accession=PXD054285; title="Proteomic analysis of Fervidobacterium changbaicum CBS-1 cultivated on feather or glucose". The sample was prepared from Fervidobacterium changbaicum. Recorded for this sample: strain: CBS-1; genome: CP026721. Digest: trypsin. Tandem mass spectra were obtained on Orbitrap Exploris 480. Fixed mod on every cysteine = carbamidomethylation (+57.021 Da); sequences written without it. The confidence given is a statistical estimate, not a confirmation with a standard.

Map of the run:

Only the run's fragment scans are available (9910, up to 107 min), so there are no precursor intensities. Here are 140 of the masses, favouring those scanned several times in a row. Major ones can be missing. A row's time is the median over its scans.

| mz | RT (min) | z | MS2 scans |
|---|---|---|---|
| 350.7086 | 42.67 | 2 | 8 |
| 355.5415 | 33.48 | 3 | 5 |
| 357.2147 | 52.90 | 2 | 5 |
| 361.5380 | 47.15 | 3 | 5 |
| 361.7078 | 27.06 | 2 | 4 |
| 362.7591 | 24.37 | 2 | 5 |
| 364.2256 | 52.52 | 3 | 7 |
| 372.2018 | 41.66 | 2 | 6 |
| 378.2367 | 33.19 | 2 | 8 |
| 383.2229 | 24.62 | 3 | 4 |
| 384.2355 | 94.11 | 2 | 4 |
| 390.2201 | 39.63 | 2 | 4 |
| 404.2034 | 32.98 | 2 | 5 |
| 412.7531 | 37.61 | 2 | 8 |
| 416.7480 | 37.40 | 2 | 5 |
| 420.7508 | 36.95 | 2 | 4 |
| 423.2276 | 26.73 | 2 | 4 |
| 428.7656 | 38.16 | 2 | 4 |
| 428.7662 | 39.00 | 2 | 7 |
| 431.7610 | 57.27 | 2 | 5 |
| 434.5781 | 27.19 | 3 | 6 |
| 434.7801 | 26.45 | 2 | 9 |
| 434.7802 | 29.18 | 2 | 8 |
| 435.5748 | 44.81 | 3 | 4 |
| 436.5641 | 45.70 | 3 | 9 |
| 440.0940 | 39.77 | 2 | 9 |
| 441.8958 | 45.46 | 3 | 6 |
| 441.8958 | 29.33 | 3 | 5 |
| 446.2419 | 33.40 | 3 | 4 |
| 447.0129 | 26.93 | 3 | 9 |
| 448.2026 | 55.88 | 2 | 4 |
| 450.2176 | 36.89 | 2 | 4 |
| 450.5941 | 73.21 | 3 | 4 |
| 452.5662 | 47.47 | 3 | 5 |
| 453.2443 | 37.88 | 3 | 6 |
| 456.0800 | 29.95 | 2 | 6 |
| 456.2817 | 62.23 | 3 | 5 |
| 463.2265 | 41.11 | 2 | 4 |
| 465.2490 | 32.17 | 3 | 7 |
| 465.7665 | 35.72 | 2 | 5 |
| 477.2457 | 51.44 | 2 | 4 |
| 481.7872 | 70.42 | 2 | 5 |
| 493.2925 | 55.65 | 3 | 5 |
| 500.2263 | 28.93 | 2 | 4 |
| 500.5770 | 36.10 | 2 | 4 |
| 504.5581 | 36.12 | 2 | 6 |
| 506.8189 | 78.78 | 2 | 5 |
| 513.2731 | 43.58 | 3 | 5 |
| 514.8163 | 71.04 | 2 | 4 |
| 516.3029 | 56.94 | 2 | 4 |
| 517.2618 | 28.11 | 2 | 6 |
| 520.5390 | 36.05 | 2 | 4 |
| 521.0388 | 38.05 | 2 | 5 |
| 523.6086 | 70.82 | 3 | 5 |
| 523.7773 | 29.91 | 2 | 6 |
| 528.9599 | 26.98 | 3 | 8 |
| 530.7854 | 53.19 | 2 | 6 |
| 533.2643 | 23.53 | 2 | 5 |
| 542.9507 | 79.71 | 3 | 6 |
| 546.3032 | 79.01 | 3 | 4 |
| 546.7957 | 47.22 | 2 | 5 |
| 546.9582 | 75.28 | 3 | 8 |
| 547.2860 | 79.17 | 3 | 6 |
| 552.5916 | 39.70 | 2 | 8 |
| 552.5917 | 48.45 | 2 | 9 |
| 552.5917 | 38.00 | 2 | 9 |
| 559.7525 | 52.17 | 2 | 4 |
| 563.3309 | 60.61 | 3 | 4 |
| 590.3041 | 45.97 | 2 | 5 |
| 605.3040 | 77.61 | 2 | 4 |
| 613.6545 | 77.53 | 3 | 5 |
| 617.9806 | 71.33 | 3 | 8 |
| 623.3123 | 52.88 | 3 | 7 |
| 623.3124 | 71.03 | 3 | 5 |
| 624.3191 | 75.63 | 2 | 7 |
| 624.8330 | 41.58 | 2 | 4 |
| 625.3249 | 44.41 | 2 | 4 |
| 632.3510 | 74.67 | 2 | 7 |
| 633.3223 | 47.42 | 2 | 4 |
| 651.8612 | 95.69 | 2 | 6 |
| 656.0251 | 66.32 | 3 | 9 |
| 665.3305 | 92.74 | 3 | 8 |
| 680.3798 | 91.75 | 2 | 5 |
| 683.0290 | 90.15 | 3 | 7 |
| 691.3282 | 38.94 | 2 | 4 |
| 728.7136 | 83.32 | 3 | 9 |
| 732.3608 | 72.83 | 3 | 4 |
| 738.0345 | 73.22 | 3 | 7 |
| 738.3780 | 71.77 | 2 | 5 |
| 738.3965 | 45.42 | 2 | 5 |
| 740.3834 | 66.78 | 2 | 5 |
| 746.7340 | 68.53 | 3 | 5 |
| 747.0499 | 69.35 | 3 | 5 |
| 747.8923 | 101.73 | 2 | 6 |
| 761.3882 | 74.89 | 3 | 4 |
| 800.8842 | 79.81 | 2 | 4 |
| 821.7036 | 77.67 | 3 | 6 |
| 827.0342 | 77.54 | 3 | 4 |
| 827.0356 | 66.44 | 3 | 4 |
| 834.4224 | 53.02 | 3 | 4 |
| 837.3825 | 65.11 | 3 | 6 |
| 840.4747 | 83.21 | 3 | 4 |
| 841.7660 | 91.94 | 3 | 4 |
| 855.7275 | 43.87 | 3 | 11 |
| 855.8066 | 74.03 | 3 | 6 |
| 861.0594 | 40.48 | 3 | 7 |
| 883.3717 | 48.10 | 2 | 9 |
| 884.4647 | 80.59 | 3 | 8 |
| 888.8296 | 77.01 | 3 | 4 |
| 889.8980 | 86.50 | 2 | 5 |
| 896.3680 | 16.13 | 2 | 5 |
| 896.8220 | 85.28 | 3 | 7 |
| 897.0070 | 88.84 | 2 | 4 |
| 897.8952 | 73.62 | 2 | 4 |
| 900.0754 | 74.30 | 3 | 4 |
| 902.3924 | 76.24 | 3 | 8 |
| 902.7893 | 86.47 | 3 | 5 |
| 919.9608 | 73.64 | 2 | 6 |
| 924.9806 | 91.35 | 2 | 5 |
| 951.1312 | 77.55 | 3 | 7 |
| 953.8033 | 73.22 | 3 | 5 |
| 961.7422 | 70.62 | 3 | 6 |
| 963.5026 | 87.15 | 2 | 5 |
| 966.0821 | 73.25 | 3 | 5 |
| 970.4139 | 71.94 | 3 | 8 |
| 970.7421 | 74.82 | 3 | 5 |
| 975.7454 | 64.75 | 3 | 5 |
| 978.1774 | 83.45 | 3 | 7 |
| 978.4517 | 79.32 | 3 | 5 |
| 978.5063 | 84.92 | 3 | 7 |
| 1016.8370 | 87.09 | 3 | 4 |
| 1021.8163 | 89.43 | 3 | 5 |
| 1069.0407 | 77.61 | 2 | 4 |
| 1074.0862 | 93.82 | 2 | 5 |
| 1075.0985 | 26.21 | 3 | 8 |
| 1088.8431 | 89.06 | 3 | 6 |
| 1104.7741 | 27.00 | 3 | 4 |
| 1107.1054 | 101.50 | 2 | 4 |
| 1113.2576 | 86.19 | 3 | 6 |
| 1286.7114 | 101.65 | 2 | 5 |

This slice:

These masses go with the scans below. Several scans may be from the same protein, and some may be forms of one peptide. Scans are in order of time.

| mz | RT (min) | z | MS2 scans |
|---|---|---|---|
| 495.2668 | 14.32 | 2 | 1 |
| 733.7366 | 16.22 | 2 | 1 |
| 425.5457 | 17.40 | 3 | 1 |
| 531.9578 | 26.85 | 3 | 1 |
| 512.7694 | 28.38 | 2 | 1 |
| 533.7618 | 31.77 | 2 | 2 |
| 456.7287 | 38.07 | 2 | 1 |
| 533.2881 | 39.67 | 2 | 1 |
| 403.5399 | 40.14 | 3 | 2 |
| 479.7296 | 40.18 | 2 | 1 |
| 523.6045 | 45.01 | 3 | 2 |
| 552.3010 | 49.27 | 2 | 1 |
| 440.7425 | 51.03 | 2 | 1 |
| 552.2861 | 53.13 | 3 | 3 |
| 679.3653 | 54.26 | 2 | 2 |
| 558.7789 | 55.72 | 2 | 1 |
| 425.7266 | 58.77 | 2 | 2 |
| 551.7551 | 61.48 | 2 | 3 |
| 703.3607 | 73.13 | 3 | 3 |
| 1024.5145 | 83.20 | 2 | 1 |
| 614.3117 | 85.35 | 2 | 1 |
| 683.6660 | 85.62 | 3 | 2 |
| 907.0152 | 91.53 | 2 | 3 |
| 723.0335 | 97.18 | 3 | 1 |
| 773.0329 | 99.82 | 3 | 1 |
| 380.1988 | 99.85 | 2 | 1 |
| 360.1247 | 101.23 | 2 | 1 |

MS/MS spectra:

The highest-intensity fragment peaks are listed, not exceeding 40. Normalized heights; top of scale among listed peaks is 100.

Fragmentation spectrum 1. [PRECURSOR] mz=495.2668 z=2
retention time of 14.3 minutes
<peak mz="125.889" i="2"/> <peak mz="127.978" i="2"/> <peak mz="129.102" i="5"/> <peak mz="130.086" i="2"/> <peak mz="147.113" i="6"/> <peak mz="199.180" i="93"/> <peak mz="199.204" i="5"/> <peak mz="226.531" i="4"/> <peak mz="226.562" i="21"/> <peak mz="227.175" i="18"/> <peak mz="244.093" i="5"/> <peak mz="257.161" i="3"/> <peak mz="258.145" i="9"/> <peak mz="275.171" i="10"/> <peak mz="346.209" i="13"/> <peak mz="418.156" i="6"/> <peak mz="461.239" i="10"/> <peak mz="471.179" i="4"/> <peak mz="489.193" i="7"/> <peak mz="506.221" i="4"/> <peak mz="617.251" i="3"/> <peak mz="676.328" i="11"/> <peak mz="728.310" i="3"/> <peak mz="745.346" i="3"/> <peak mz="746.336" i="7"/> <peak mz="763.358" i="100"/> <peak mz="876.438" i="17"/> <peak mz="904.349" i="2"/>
What each peak is:
763.36  y7
199.18  a2
227.18  b2
876.44  y8
346.21  y3
676.33  y6
461.24  y4
275.17  y2
258.15  y2-NH3
746.34  y7-NH3
418.16  internal SSQD
147.11  y1
129.10  y1-H2O
244.09  internal QD
257.16  y2-H2O
745.35  y7-H2O
130.09  y1-NH3
Call: IISSQDAQK, probability 99%

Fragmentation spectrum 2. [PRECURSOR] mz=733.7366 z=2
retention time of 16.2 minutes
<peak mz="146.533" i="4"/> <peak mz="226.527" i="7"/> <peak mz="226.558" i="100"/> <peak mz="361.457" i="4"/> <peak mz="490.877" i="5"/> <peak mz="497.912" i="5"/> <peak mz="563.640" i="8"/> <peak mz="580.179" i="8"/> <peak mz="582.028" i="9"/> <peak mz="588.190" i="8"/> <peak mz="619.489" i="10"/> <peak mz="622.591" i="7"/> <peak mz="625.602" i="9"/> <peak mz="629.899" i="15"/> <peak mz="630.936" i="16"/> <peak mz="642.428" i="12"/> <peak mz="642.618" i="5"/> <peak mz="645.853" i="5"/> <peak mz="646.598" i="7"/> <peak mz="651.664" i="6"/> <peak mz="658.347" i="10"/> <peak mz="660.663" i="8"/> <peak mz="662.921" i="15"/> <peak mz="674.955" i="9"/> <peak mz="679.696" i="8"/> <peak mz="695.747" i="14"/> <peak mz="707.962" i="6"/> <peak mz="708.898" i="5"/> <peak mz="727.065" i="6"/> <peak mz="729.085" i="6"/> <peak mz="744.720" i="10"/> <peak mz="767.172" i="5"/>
What each peak is: -
Call: no peptide assigned

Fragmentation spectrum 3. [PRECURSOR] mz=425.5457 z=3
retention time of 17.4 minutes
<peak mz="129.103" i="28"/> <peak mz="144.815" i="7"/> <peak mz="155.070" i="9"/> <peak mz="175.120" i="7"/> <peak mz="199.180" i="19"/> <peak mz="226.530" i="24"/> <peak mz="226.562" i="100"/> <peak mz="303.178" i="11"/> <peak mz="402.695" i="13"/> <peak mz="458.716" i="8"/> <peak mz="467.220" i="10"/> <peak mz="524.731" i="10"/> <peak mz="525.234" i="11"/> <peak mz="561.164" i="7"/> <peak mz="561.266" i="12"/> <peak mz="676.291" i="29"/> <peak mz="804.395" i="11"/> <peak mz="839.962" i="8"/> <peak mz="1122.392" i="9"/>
What each peak is:
676.29  y5
199.18  a2
402.70  y6^2+
561.27  y4
804.40  y6
303.18  y2
525.23  y8^2+ 13C
467.22  y7^2+
524.73  y8^2+
175.12  y1
Call: LLDEKDEEQR, probability 99%

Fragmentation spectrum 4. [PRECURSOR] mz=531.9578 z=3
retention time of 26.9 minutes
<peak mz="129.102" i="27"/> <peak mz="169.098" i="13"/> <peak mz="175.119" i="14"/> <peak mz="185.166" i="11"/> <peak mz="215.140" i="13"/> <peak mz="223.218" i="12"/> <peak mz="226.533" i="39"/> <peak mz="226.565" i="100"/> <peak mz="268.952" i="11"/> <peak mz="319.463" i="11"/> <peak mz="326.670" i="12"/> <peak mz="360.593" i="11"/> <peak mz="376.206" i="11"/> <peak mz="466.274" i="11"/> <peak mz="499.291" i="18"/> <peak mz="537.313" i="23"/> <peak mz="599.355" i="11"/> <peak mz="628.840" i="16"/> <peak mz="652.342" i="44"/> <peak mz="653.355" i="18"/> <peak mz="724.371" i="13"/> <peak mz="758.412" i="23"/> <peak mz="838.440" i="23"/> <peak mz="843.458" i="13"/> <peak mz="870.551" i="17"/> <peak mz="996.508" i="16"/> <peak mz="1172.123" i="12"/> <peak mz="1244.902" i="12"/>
What each peak is:
652.34  y5
838.44  y7
537.31  y4
499.29  b4
996.51  y9
175.12  y1
843.46  b8
724.37  y13-H2O^2+
326.67  y5^2+
376.21  y6^2+
466.27  y3
Call: KQELVSASVDAYKR, probability 80%; alternatively KQEIVSASVDAYKR, probability 15%

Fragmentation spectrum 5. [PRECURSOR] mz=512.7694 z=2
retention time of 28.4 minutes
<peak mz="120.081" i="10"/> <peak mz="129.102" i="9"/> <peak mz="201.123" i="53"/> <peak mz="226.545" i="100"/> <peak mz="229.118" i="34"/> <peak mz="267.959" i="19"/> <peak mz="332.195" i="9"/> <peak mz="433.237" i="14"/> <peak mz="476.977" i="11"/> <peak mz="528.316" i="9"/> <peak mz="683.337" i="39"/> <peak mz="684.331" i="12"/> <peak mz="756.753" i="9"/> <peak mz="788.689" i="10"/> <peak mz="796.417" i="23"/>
What each peak is:
201.12  a2
683.34  y6
229.12  b2
796.42  y7
433.24  y4
129.10  y1-H2O
332.20  y3
Call: VEISYTNAK, probability 99%

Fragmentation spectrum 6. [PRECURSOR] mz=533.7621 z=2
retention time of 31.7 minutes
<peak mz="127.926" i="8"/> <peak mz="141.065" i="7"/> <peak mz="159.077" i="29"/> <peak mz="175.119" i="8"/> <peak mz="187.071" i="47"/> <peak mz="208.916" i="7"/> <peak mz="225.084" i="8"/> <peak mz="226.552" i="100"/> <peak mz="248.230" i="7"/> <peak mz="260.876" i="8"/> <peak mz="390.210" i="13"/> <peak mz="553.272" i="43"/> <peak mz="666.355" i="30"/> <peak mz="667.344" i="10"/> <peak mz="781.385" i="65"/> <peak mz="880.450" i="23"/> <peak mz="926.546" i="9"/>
What each peak is:
781.39  y6
187.07  b2
553.27  y4
666.36  y5
159.08  a2
880.45  y7
390.21  y3
175.12  y1
Call: GEVDIYSQR, probability 99%

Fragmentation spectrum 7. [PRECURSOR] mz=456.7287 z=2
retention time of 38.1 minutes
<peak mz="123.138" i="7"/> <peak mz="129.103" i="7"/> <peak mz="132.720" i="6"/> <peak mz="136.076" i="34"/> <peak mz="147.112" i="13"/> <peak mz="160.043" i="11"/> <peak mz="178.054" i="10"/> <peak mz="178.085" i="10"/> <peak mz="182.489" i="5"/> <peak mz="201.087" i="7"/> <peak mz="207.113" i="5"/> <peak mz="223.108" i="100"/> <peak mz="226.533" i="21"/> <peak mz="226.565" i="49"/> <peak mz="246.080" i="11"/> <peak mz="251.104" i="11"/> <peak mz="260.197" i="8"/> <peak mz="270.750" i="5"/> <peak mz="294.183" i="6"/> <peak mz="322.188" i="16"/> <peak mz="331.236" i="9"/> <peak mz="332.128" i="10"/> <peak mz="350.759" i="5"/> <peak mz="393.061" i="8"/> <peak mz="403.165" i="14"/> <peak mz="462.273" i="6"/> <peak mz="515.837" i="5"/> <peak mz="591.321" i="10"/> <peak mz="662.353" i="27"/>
What each peak is:
223.11  a2
136.08  imm. Y
662.35  y6
403.17  internal AEMA
147.11  y1
251.10  b2
332.13  internal AEM
591.32  y5
331.24  y3
260.20  y2
129.10  y1-H2O
201.09  internal AE
462.27  y4
Call: SYAEMALK, probability 99%

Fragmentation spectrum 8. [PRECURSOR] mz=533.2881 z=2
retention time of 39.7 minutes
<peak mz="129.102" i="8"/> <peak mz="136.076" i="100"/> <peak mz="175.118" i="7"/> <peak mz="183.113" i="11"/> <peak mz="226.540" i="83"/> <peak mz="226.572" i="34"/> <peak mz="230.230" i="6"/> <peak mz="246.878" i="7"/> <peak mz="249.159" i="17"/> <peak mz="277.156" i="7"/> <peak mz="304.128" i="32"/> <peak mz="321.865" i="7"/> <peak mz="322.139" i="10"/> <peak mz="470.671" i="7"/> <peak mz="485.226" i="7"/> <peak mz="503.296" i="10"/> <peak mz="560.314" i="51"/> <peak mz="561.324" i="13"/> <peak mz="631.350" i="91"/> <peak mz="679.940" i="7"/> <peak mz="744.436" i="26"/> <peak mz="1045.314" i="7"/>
What each peak is:
136.08  imm. Y
631.35  y7
560.31  y6
304.13  b3-H2O
744.44  y8
249.16  internal YI-CO
503.30  y5
322.14  b3
175.12  y1
277.16  internal YI
Call: ASYIAGASIGR, probability 99%

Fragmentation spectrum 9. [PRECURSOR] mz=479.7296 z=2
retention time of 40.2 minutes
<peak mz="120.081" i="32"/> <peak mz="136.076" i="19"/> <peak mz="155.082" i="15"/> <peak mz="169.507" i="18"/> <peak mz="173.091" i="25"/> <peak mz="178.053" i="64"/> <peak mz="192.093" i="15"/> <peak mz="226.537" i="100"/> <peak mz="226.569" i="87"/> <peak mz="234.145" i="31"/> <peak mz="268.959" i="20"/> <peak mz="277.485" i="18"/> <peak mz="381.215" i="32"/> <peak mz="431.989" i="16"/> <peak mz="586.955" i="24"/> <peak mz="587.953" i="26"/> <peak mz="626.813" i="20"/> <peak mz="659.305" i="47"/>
What each peak is:
659.31  y5
381.22  y3
120.08  imm. F
234.15  y2
173.09  a2
136.08  imm. Y
Call: EAVDYFSK, probability 65%

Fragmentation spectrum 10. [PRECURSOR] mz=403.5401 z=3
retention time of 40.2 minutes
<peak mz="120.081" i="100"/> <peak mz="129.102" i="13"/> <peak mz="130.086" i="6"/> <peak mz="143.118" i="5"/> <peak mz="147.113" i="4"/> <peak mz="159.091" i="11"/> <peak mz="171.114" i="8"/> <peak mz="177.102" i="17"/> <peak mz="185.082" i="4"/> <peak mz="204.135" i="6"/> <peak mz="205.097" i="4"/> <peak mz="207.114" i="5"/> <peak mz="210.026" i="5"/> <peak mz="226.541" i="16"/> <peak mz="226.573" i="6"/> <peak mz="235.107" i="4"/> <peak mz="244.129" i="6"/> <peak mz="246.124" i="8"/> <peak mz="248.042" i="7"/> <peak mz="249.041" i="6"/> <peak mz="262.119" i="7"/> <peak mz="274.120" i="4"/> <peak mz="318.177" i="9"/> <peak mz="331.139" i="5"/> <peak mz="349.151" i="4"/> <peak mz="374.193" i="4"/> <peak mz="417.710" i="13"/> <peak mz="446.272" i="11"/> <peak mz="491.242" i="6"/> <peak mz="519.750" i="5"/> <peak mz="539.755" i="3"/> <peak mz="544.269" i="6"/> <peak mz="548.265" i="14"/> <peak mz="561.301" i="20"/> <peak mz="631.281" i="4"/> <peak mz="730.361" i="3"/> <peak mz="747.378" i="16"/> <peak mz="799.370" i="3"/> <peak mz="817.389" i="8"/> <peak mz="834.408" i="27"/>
What each peak is:
120.08  imm. F
834.41  y7
561.30  y5
177.10  internal GF-CO
747.38  y6
548.27  y10^2+
417.71  y7^2+
129.10  y1-H2O
159.09  imm. W
446.27  y4
318.18  y3
246.12  internal SW-CO
171.11  b2
817.39  y7-NH3
262.12  internal GGF
204.14  y2
491.24  y8^2+
244.13  internal DK
544.27  y5-NH3
130.09  y1-NH3
519.75  y9^2+
207.11  internal FS-CO
143.12  a2
274.12  internal SW
205.10  internal GF
147.11  y1
349.15  internal GGFS
235.11  internal FS
374.19  y6^2+
730.36  y6-NH3
539.76  y10-NH3^2+
Call: LGGFSWDKNGK, probability 99%

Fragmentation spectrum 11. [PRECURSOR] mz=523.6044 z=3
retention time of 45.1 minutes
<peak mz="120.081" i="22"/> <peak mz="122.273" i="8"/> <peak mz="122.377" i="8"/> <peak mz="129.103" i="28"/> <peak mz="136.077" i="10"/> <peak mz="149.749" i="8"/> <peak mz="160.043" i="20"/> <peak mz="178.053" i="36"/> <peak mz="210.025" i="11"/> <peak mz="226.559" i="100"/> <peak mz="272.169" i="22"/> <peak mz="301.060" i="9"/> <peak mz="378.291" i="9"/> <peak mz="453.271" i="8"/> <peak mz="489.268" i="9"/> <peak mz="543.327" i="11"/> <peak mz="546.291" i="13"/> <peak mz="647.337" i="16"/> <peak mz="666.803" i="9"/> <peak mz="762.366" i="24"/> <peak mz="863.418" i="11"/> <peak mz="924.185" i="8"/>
What each peak is: -
Call: not identified

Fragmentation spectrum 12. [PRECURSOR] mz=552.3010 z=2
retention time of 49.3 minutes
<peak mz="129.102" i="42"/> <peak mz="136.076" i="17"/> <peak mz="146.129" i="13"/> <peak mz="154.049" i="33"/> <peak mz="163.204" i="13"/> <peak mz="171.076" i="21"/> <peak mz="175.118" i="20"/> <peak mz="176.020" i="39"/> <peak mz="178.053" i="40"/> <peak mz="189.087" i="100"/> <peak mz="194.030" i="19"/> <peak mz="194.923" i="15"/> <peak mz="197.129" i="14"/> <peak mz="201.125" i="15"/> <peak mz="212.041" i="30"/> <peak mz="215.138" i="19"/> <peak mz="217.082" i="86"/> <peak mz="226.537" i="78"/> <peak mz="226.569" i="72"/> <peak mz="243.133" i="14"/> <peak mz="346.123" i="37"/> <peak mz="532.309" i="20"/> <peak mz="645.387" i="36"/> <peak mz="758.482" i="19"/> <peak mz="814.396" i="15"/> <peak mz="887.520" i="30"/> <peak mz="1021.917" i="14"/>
What each peak is:
189.09  a2
217.08  b2
129.10  y1-H2O
346.12  b3
645.39  y6
887.52  y8
532.31  y5
758.48  y7
Call: SEELLNSALK, probability 90%

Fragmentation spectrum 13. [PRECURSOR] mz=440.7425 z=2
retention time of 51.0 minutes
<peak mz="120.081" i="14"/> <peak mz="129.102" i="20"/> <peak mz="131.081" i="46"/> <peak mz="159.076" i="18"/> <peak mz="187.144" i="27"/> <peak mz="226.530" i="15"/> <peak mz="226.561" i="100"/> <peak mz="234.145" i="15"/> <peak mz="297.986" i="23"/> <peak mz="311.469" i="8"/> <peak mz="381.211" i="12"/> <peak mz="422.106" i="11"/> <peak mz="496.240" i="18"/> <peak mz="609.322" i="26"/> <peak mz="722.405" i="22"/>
What each peak is:
131.08  a2
609.32  y5
722.41  y6
129.10  y1-H2O
159.08  b2
496.24  y4
234.15  y2
120.08  imm. F
381.21  y3
Call: SAIIDFSK, probability 99%

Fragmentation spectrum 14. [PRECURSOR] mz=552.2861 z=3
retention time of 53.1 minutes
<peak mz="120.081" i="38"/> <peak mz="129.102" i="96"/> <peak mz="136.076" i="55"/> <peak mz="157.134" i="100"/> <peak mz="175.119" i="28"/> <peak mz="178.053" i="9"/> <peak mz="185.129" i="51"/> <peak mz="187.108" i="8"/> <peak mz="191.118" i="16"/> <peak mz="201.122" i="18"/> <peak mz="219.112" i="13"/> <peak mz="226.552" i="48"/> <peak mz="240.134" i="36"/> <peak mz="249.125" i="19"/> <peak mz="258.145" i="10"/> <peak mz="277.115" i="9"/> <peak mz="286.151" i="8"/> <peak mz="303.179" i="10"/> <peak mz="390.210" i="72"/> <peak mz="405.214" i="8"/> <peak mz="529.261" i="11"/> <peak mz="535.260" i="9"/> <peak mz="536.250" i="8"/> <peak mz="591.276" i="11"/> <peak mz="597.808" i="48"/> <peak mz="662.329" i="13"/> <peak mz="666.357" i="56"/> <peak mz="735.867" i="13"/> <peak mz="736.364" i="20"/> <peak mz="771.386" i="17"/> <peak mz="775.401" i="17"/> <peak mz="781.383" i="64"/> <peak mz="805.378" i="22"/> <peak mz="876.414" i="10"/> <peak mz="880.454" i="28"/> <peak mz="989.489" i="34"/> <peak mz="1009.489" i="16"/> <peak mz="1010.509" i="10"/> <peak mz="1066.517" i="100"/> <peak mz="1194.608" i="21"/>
Compared with scan 6, this peptide measures about 588.33 Da heavier. Recurring here: that scan's y1, y3, y5, y6 and y7. Moved by the same mass: that scan's b2 to 775.40 (b7 here).
What each peak is:
1066.52  y9
157.13  a2
390.21  y3
781.38  y6
666.36  y5
136.08  imm. Y
185.13  b2
597.81  y10^2+
120.08  imm. F
240.13  internal EK-H2O
989.49  b9
880.45  y7
175.12  y1
1194.61  y10
736.36  y12^2+ 13C
771.39  y13^2+
775.40  b7
191.12  internal AF-CO
1009.49  y8
219.11  internal AF
662.33  y11^2+
735.87  y12^2+
258.15  internal EK
303.18  y2
535.26  y4-H2O
405.21  internal FEK
536.25  y4-NH3
286.15  y2-NH3
Call: LAFEKGEVDIYSQR, probability 99%

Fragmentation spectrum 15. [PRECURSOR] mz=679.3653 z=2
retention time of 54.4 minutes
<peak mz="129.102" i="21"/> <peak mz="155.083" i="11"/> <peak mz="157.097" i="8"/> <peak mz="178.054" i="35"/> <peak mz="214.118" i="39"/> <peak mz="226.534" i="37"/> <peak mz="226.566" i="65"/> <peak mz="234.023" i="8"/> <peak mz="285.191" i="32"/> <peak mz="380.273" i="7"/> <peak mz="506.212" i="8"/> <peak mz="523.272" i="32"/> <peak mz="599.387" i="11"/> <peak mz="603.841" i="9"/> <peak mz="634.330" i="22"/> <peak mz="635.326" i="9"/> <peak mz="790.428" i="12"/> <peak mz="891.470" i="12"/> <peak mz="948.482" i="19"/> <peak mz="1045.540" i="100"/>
What each peak is:
1045.54  y10
214.12  b3
523.27  y10^2+
634.33  y5
129.10  a2
948.48  y9
891.47  y8
790.43  y7
155.08  internal PG
157.10  b2
Call: VGGVPGTGVFTNPR, probability 99%

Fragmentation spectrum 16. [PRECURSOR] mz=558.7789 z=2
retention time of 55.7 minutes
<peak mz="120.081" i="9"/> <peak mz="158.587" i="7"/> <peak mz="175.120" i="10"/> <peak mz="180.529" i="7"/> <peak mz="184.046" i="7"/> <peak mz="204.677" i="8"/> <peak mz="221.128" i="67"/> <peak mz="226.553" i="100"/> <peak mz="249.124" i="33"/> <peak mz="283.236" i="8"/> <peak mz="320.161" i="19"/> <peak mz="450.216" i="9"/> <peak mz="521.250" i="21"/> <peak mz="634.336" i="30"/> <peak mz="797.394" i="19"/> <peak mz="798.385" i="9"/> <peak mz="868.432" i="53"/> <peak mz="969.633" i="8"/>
What each peak is:
221.13  a2
868.43  y8
249.12  b2
634.34  y6
521.25  y5
797.39  y7
320.16  b3
175.12  y1
450.22  y4
120.08  imm. F
Call: TFAYIASGMR, probability 99%

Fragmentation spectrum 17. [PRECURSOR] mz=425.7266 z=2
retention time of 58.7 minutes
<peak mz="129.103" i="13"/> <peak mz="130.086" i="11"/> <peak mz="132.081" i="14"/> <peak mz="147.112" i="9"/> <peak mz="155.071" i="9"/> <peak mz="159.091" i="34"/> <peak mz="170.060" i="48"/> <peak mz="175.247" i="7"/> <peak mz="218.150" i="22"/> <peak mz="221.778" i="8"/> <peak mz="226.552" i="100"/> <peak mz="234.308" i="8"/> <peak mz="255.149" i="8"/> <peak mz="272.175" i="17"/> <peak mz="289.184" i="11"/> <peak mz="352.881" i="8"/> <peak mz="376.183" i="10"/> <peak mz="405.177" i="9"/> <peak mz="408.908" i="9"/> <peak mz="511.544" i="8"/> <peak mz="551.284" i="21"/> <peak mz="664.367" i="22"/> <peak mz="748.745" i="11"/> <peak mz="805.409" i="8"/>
What each peak is:
159.09  imm. W
664.37  y6
218.15  y2
551.28  y5
272.18  a2
129.10  y1-H2O
289.18  y3
130.09  y1-NH3
405.18  internal DFAA
147.11  y1
Call: WIDFAAK, probability 90%

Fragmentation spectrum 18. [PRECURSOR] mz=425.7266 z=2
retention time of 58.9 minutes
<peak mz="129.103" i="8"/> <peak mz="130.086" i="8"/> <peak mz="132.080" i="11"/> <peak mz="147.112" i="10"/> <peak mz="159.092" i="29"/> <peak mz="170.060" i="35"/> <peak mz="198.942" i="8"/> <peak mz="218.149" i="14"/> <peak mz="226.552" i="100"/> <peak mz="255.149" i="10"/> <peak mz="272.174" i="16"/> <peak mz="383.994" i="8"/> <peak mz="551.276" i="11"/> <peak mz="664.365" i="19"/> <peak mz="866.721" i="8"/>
The same precursor as scan 17 and at about the same time. The peaks in common include that scan's y1, y2, y5 and y6.
What each peak is:
159.09  imm. W
664.37  y6
272.17  a2
218.15  y2
551.28  y5
147.11  y1
129.10  y1-H2O
130.09  y1-NH3
Call: WIDFAAK, probability 85%

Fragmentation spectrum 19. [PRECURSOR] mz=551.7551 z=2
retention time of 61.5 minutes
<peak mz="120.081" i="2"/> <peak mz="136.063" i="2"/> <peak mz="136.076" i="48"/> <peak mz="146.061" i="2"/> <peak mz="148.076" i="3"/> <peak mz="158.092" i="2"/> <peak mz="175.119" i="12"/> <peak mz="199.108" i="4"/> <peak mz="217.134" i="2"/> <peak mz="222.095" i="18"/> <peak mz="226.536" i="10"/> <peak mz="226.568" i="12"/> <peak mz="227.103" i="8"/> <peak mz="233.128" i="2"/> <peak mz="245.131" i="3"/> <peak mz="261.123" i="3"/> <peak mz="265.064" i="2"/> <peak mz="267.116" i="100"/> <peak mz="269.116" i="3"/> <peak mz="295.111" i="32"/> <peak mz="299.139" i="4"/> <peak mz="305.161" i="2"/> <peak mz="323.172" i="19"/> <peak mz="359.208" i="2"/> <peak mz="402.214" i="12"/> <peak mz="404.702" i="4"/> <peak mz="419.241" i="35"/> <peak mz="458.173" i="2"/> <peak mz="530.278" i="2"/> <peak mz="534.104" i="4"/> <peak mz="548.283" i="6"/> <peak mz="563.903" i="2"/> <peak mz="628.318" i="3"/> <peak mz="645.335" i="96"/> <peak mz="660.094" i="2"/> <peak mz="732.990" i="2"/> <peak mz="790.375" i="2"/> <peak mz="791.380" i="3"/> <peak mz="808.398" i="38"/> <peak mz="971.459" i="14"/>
What each peak is:
267.12  a2
645.34  y5
136.08  imm. Y
808.40  y6
419.24  y3
295.11  b2
323.17  y5^2+
971.46  y7
402.21  y3-NH3
175.12  y1
227.10  internal PE
548.28  y4
199.11  internal PE-CO
404.70  y6^2+
791.38  y6-NH3
261.12  internal YP
305.16  y2-NH3
458.17  b3
120.08  imm. F
233.13  internal YP-CO
158.09  y1-NH3
Call: MYYPEPFR, probability 99%

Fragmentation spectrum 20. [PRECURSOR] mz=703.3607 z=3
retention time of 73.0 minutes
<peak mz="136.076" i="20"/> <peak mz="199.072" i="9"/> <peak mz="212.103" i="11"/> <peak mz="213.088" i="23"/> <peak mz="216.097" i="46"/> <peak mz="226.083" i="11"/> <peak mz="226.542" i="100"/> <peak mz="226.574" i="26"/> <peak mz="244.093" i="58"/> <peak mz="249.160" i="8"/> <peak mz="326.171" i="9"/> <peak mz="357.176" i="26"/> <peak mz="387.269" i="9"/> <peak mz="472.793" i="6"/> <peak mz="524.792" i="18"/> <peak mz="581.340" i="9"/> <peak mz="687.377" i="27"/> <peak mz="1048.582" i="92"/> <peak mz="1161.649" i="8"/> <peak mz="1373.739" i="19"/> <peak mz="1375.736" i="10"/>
What each peak is:
1048.58  y9
244.09  b2
216.10  a2
687.38  y12^2+
357.18  b3
213.09  internal PD
136.08  imm. Y
1373.74  y12
524.79  y9^2+
226.08  b2-H2O
212.10  internal NP
326.17  internal PDI
581.34  y10^2+
387.27  y3
1161.65  y10
Call: NEIYTNPDIPSSFKDVIR, probability 90%

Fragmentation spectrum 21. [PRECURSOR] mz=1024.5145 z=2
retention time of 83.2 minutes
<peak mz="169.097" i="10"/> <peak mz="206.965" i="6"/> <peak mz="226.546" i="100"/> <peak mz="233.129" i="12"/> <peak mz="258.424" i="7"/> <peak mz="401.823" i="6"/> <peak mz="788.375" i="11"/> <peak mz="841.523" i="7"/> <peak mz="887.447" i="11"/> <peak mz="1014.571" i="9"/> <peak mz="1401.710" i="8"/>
What each peak is:
887.45  y7
788.38  y6
169.10  b2-H2O
1401.71  y13
Call: VSAPYEGTGSLVVYVTDYK, probability 60%

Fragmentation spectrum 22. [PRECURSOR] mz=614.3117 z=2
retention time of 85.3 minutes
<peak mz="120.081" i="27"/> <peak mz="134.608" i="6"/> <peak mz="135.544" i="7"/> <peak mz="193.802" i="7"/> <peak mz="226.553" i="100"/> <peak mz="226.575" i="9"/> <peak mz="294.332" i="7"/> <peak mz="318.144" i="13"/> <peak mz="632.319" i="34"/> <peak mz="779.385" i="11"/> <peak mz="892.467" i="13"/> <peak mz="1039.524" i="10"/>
What each peak is:
632.32  y5
120.08  imm. F
892.47  y7
318.14  b3-H2O
779.39  y6
1039.52  y8
Call: TSFLFPSWSR, probability 90%

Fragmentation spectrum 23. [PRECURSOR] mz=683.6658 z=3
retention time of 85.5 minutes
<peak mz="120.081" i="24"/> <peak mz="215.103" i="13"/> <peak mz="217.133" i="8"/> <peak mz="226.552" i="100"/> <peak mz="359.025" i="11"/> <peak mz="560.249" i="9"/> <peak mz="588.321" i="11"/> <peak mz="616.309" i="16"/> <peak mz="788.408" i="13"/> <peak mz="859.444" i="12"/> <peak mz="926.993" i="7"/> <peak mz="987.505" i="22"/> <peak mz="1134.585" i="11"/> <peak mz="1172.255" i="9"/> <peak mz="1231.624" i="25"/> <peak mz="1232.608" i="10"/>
What each peak is:
1231.62  y11
120.08  imm. F
987.51  y9
788.41  y6
215.10  b2
859.44  y7
588.32  y4
Call: VDANGFVDPFGAAAEIYHR, probability 90%

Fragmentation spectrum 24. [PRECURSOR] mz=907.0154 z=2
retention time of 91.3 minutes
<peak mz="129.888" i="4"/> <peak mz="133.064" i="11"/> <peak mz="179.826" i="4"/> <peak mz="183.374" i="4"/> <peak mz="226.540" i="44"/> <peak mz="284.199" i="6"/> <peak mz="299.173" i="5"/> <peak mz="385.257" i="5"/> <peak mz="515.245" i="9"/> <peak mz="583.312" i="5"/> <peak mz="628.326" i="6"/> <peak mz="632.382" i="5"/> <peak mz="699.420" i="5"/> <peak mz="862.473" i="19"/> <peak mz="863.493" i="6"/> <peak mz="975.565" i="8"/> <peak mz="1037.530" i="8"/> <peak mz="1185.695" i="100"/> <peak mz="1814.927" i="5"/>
What each peak is:
1185.70  y10
862.47  y7
515.25  b5
975.57  y8
628.33  b6
385.26  y3
699.42  y6
Call: LASENLPLIYTVNPLR, probability 90%

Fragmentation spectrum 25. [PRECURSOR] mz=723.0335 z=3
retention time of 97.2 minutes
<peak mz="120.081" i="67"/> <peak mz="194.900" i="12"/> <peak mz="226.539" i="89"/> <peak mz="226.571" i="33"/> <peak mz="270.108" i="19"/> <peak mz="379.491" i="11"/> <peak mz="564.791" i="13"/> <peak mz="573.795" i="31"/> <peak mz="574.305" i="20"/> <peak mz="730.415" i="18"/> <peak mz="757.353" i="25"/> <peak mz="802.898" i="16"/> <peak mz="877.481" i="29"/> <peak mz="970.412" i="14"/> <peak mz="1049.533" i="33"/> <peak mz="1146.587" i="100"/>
What each peak is:
1146.59  y10
120.08  imm. F
1049.53  y9
573.80  y10^2+
877.48  y7
757.35  b7-H2O
270.11  internal PGD
730.42  y6
564.79  y10-H2O^2+
Call: QLGM(+15.99)DITFVPGDFNTLINR, probability 60%

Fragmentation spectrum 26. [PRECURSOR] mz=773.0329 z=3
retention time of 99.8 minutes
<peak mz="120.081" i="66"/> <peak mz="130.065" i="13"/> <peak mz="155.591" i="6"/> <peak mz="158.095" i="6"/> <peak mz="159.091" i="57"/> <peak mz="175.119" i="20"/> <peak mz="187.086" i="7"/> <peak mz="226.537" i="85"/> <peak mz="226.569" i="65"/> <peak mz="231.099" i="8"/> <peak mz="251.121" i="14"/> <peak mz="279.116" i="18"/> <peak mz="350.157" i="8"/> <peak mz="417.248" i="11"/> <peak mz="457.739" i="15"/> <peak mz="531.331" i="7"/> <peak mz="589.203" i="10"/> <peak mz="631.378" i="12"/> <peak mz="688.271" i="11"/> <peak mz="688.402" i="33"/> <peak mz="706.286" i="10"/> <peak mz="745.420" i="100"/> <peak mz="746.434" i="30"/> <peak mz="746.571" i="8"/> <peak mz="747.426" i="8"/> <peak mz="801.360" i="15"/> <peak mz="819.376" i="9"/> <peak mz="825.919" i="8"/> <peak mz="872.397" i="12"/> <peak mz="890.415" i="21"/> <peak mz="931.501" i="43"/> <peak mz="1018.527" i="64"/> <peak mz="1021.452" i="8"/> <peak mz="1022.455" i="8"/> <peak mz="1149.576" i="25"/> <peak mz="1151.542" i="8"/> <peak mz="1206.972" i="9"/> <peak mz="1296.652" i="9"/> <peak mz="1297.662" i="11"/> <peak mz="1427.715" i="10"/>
What each peak is:
745.42  y7
120.08  imm. F
1018.53  y9
159.09  imm. W
931.50  y8
688.40  y6
1149.58  y10
890.42  b9
175.12  y1
279.12  internal MF
801.36  b8-H2O
457.74  y8-NH3^2+
251.12  internal MF-CO
872.40  b9-H2O
631.38  y5
688.27  b7-H2O
417.25  y3
1297.66  y11 13C
706.29  b7
589.20  b6-H2O
1296.65  y11
819.38  b8
231.10  b2
1022.46  b10 13C
1021.45  b10
158.10  y1-NH3
Call: ETSSSDVIAMFMSWGGTLIER, probability 99%

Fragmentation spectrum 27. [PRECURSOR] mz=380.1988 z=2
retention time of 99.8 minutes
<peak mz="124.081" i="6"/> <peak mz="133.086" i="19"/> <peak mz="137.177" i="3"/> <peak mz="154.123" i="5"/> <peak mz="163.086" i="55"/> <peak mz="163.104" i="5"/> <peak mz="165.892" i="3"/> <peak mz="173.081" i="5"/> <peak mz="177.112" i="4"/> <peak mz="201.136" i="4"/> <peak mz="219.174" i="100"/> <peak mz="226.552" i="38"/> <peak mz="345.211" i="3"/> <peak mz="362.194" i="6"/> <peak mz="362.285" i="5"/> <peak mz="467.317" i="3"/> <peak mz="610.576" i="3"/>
What each peak is: -
Call: no reliable match

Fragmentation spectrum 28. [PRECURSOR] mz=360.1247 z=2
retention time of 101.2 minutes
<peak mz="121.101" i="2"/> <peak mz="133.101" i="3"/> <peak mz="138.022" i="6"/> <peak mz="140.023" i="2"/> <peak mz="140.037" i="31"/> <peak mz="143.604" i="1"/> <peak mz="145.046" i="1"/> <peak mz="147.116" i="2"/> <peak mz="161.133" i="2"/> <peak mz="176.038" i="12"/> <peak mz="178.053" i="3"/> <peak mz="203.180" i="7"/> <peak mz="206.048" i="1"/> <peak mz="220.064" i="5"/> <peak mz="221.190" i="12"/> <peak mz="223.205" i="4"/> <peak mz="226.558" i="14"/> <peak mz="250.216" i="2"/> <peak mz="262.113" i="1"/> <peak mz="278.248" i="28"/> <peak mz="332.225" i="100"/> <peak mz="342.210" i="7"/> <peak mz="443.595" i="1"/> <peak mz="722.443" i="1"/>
What each peak is: -
Call: unidentified

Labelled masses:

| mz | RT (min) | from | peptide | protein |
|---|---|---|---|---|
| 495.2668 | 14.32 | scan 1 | IISSQDAQK | Peptide ABC transporter substrate-binding protein (A0ABX5QSF3) |
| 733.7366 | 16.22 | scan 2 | not assigned | - |
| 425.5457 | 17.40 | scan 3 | LLDEKDEEQR | Tetratricopeptide repeat protein (A0ABX5QS76) |
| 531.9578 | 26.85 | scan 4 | KQELVSASVDAYKR (I or L uncertain) | Band 7 domain-containing protein (A0ABX5QQV8) |
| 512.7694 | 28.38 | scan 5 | VEISYTNAK | MetA-pathway of phenol degradation (A0ABX5QRA2) |
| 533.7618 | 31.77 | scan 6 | GEVDIYSQR | Peptide ABC transporter substrate-binding protein (A0ABX5QSF3) |
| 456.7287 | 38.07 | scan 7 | SYAEMALK | Tetratricopeptide repeat protein (A0ABX5QS76) |
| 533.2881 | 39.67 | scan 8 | ASYIAGASIGR | Tetratricopeptide repeat protein (A0ABX5QS76) |
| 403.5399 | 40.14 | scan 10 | LGGFSWDKNGK | Peptide ABC transporter substrate-binding protein (A0ABX5QSF3) |
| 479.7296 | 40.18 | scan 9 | EAVDYFSK (uncertain) | pulA, if the peptide is right |
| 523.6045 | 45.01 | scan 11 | not assigned | - |
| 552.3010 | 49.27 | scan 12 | SEELLNSALK | Tetratricopeptide repeat protein (A0ABX5QS76) |
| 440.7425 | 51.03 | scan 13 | SAIIDFSK | pulA |
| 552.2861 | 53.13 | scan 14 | LAFEKGEVDIYSQR | Peptide ABC transporter substrate-binding protein (A0ABX5QSF3) |
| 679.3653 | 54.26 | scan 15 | VGGVPGTGVFTNPR | Carboxypeptidase regulatory-like domain-containing protein (A0ABX5QRC4) |
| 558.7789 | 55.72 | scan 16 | TFAYIASGMR | Tetratricopeptide repeat protein (A0ABX5QS76) |
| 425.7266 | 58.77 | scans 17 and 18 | WIDFAAK | Carboxypeptidase regulatory-like domain-containing protein (A0ABX5QRC4) |
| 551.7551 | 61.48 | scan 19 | MYYPEPFR | Peptide ABC transporter substrate-binding protein (A0ABX5QSF3) |
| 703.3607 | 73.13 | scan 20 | NEIYTNPDIPSSFKDVIR | Peptide ABC transporter substrate-binding protein (A0ABX5QSF3) |
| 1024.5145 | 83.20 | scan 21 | VSAPYEGTGSLVVYVTDYK (uncertain) | Carboxypeptidase regulatory-like domain-containing protein (A0ABX5QRC4), if the peptide is right |
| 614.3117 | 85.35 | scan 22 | TSFLFPSWSR | MetA-pathway of phenol degradation (A0ABX5QRA2) |
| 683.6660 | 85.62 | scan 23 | VDANGFVDPFGAAAEIYHR | Carboxypeptidase regulatory-like domain-containing protein (A0ABX5QRC4) |
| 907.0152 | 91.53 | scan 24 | LASENLPLIYTVNPLR | Peptide ABC transporter substrate-binding protein (A0ABX5QSF3) |
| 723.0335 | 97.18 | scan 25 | QLGM(+15.99)DITFVPGDFNTLINR (uncertain) | Peptide ABC transporter substrate-binding protein (A0ABX5QSF3), if the peptide is right |
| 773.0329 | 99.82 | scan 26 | ETSSSDVIAMFMSWGGTLIER | Peptide ABC transporter substrate-binding protein (A0ABX5QSF3) |
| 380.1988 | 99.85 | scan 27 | not assigned | - |
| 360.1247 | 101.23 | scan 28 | not assigned | - |

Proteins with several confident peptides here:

- Scans 1, 6, 10, 14, 19, 20, 24 and 26: 8 peptides of Peptide ABC transporter substrate-binding protein (CBS1_06675, A0ABX5QSF3). These scans cover residues 52-72, 126-143, 162-169, 254-276, 388-398 and 537-552 of its 582 residues. Scan 25 may belong here too.
- Scans 3, 7, 8, 12 and 16: 5 peptides of Tetratricopeptide repeat protein (CBS1_04210, A0ABX5QS76). These scans cover residues 95-102, 110-120, 147-156, 160-169 and 183-192 of its 252 residues.
- Scans 5 and 22: 2 peptides of MetA-pathway of phenol degradation (CBS1_03560, A0ABX5QRA2). These scans cover residues 136-154 of its 263 residues.
- Scans 15, 17, 18 and 23: 3 peptides of Carboxypeptidase regulatory-like domain-containing protein (CBS1_04235, A0ABX5QRC4). These scans cover residues 444-457, 729-735 and 774-792 of its 798 residues. Scan 21 may belong here too.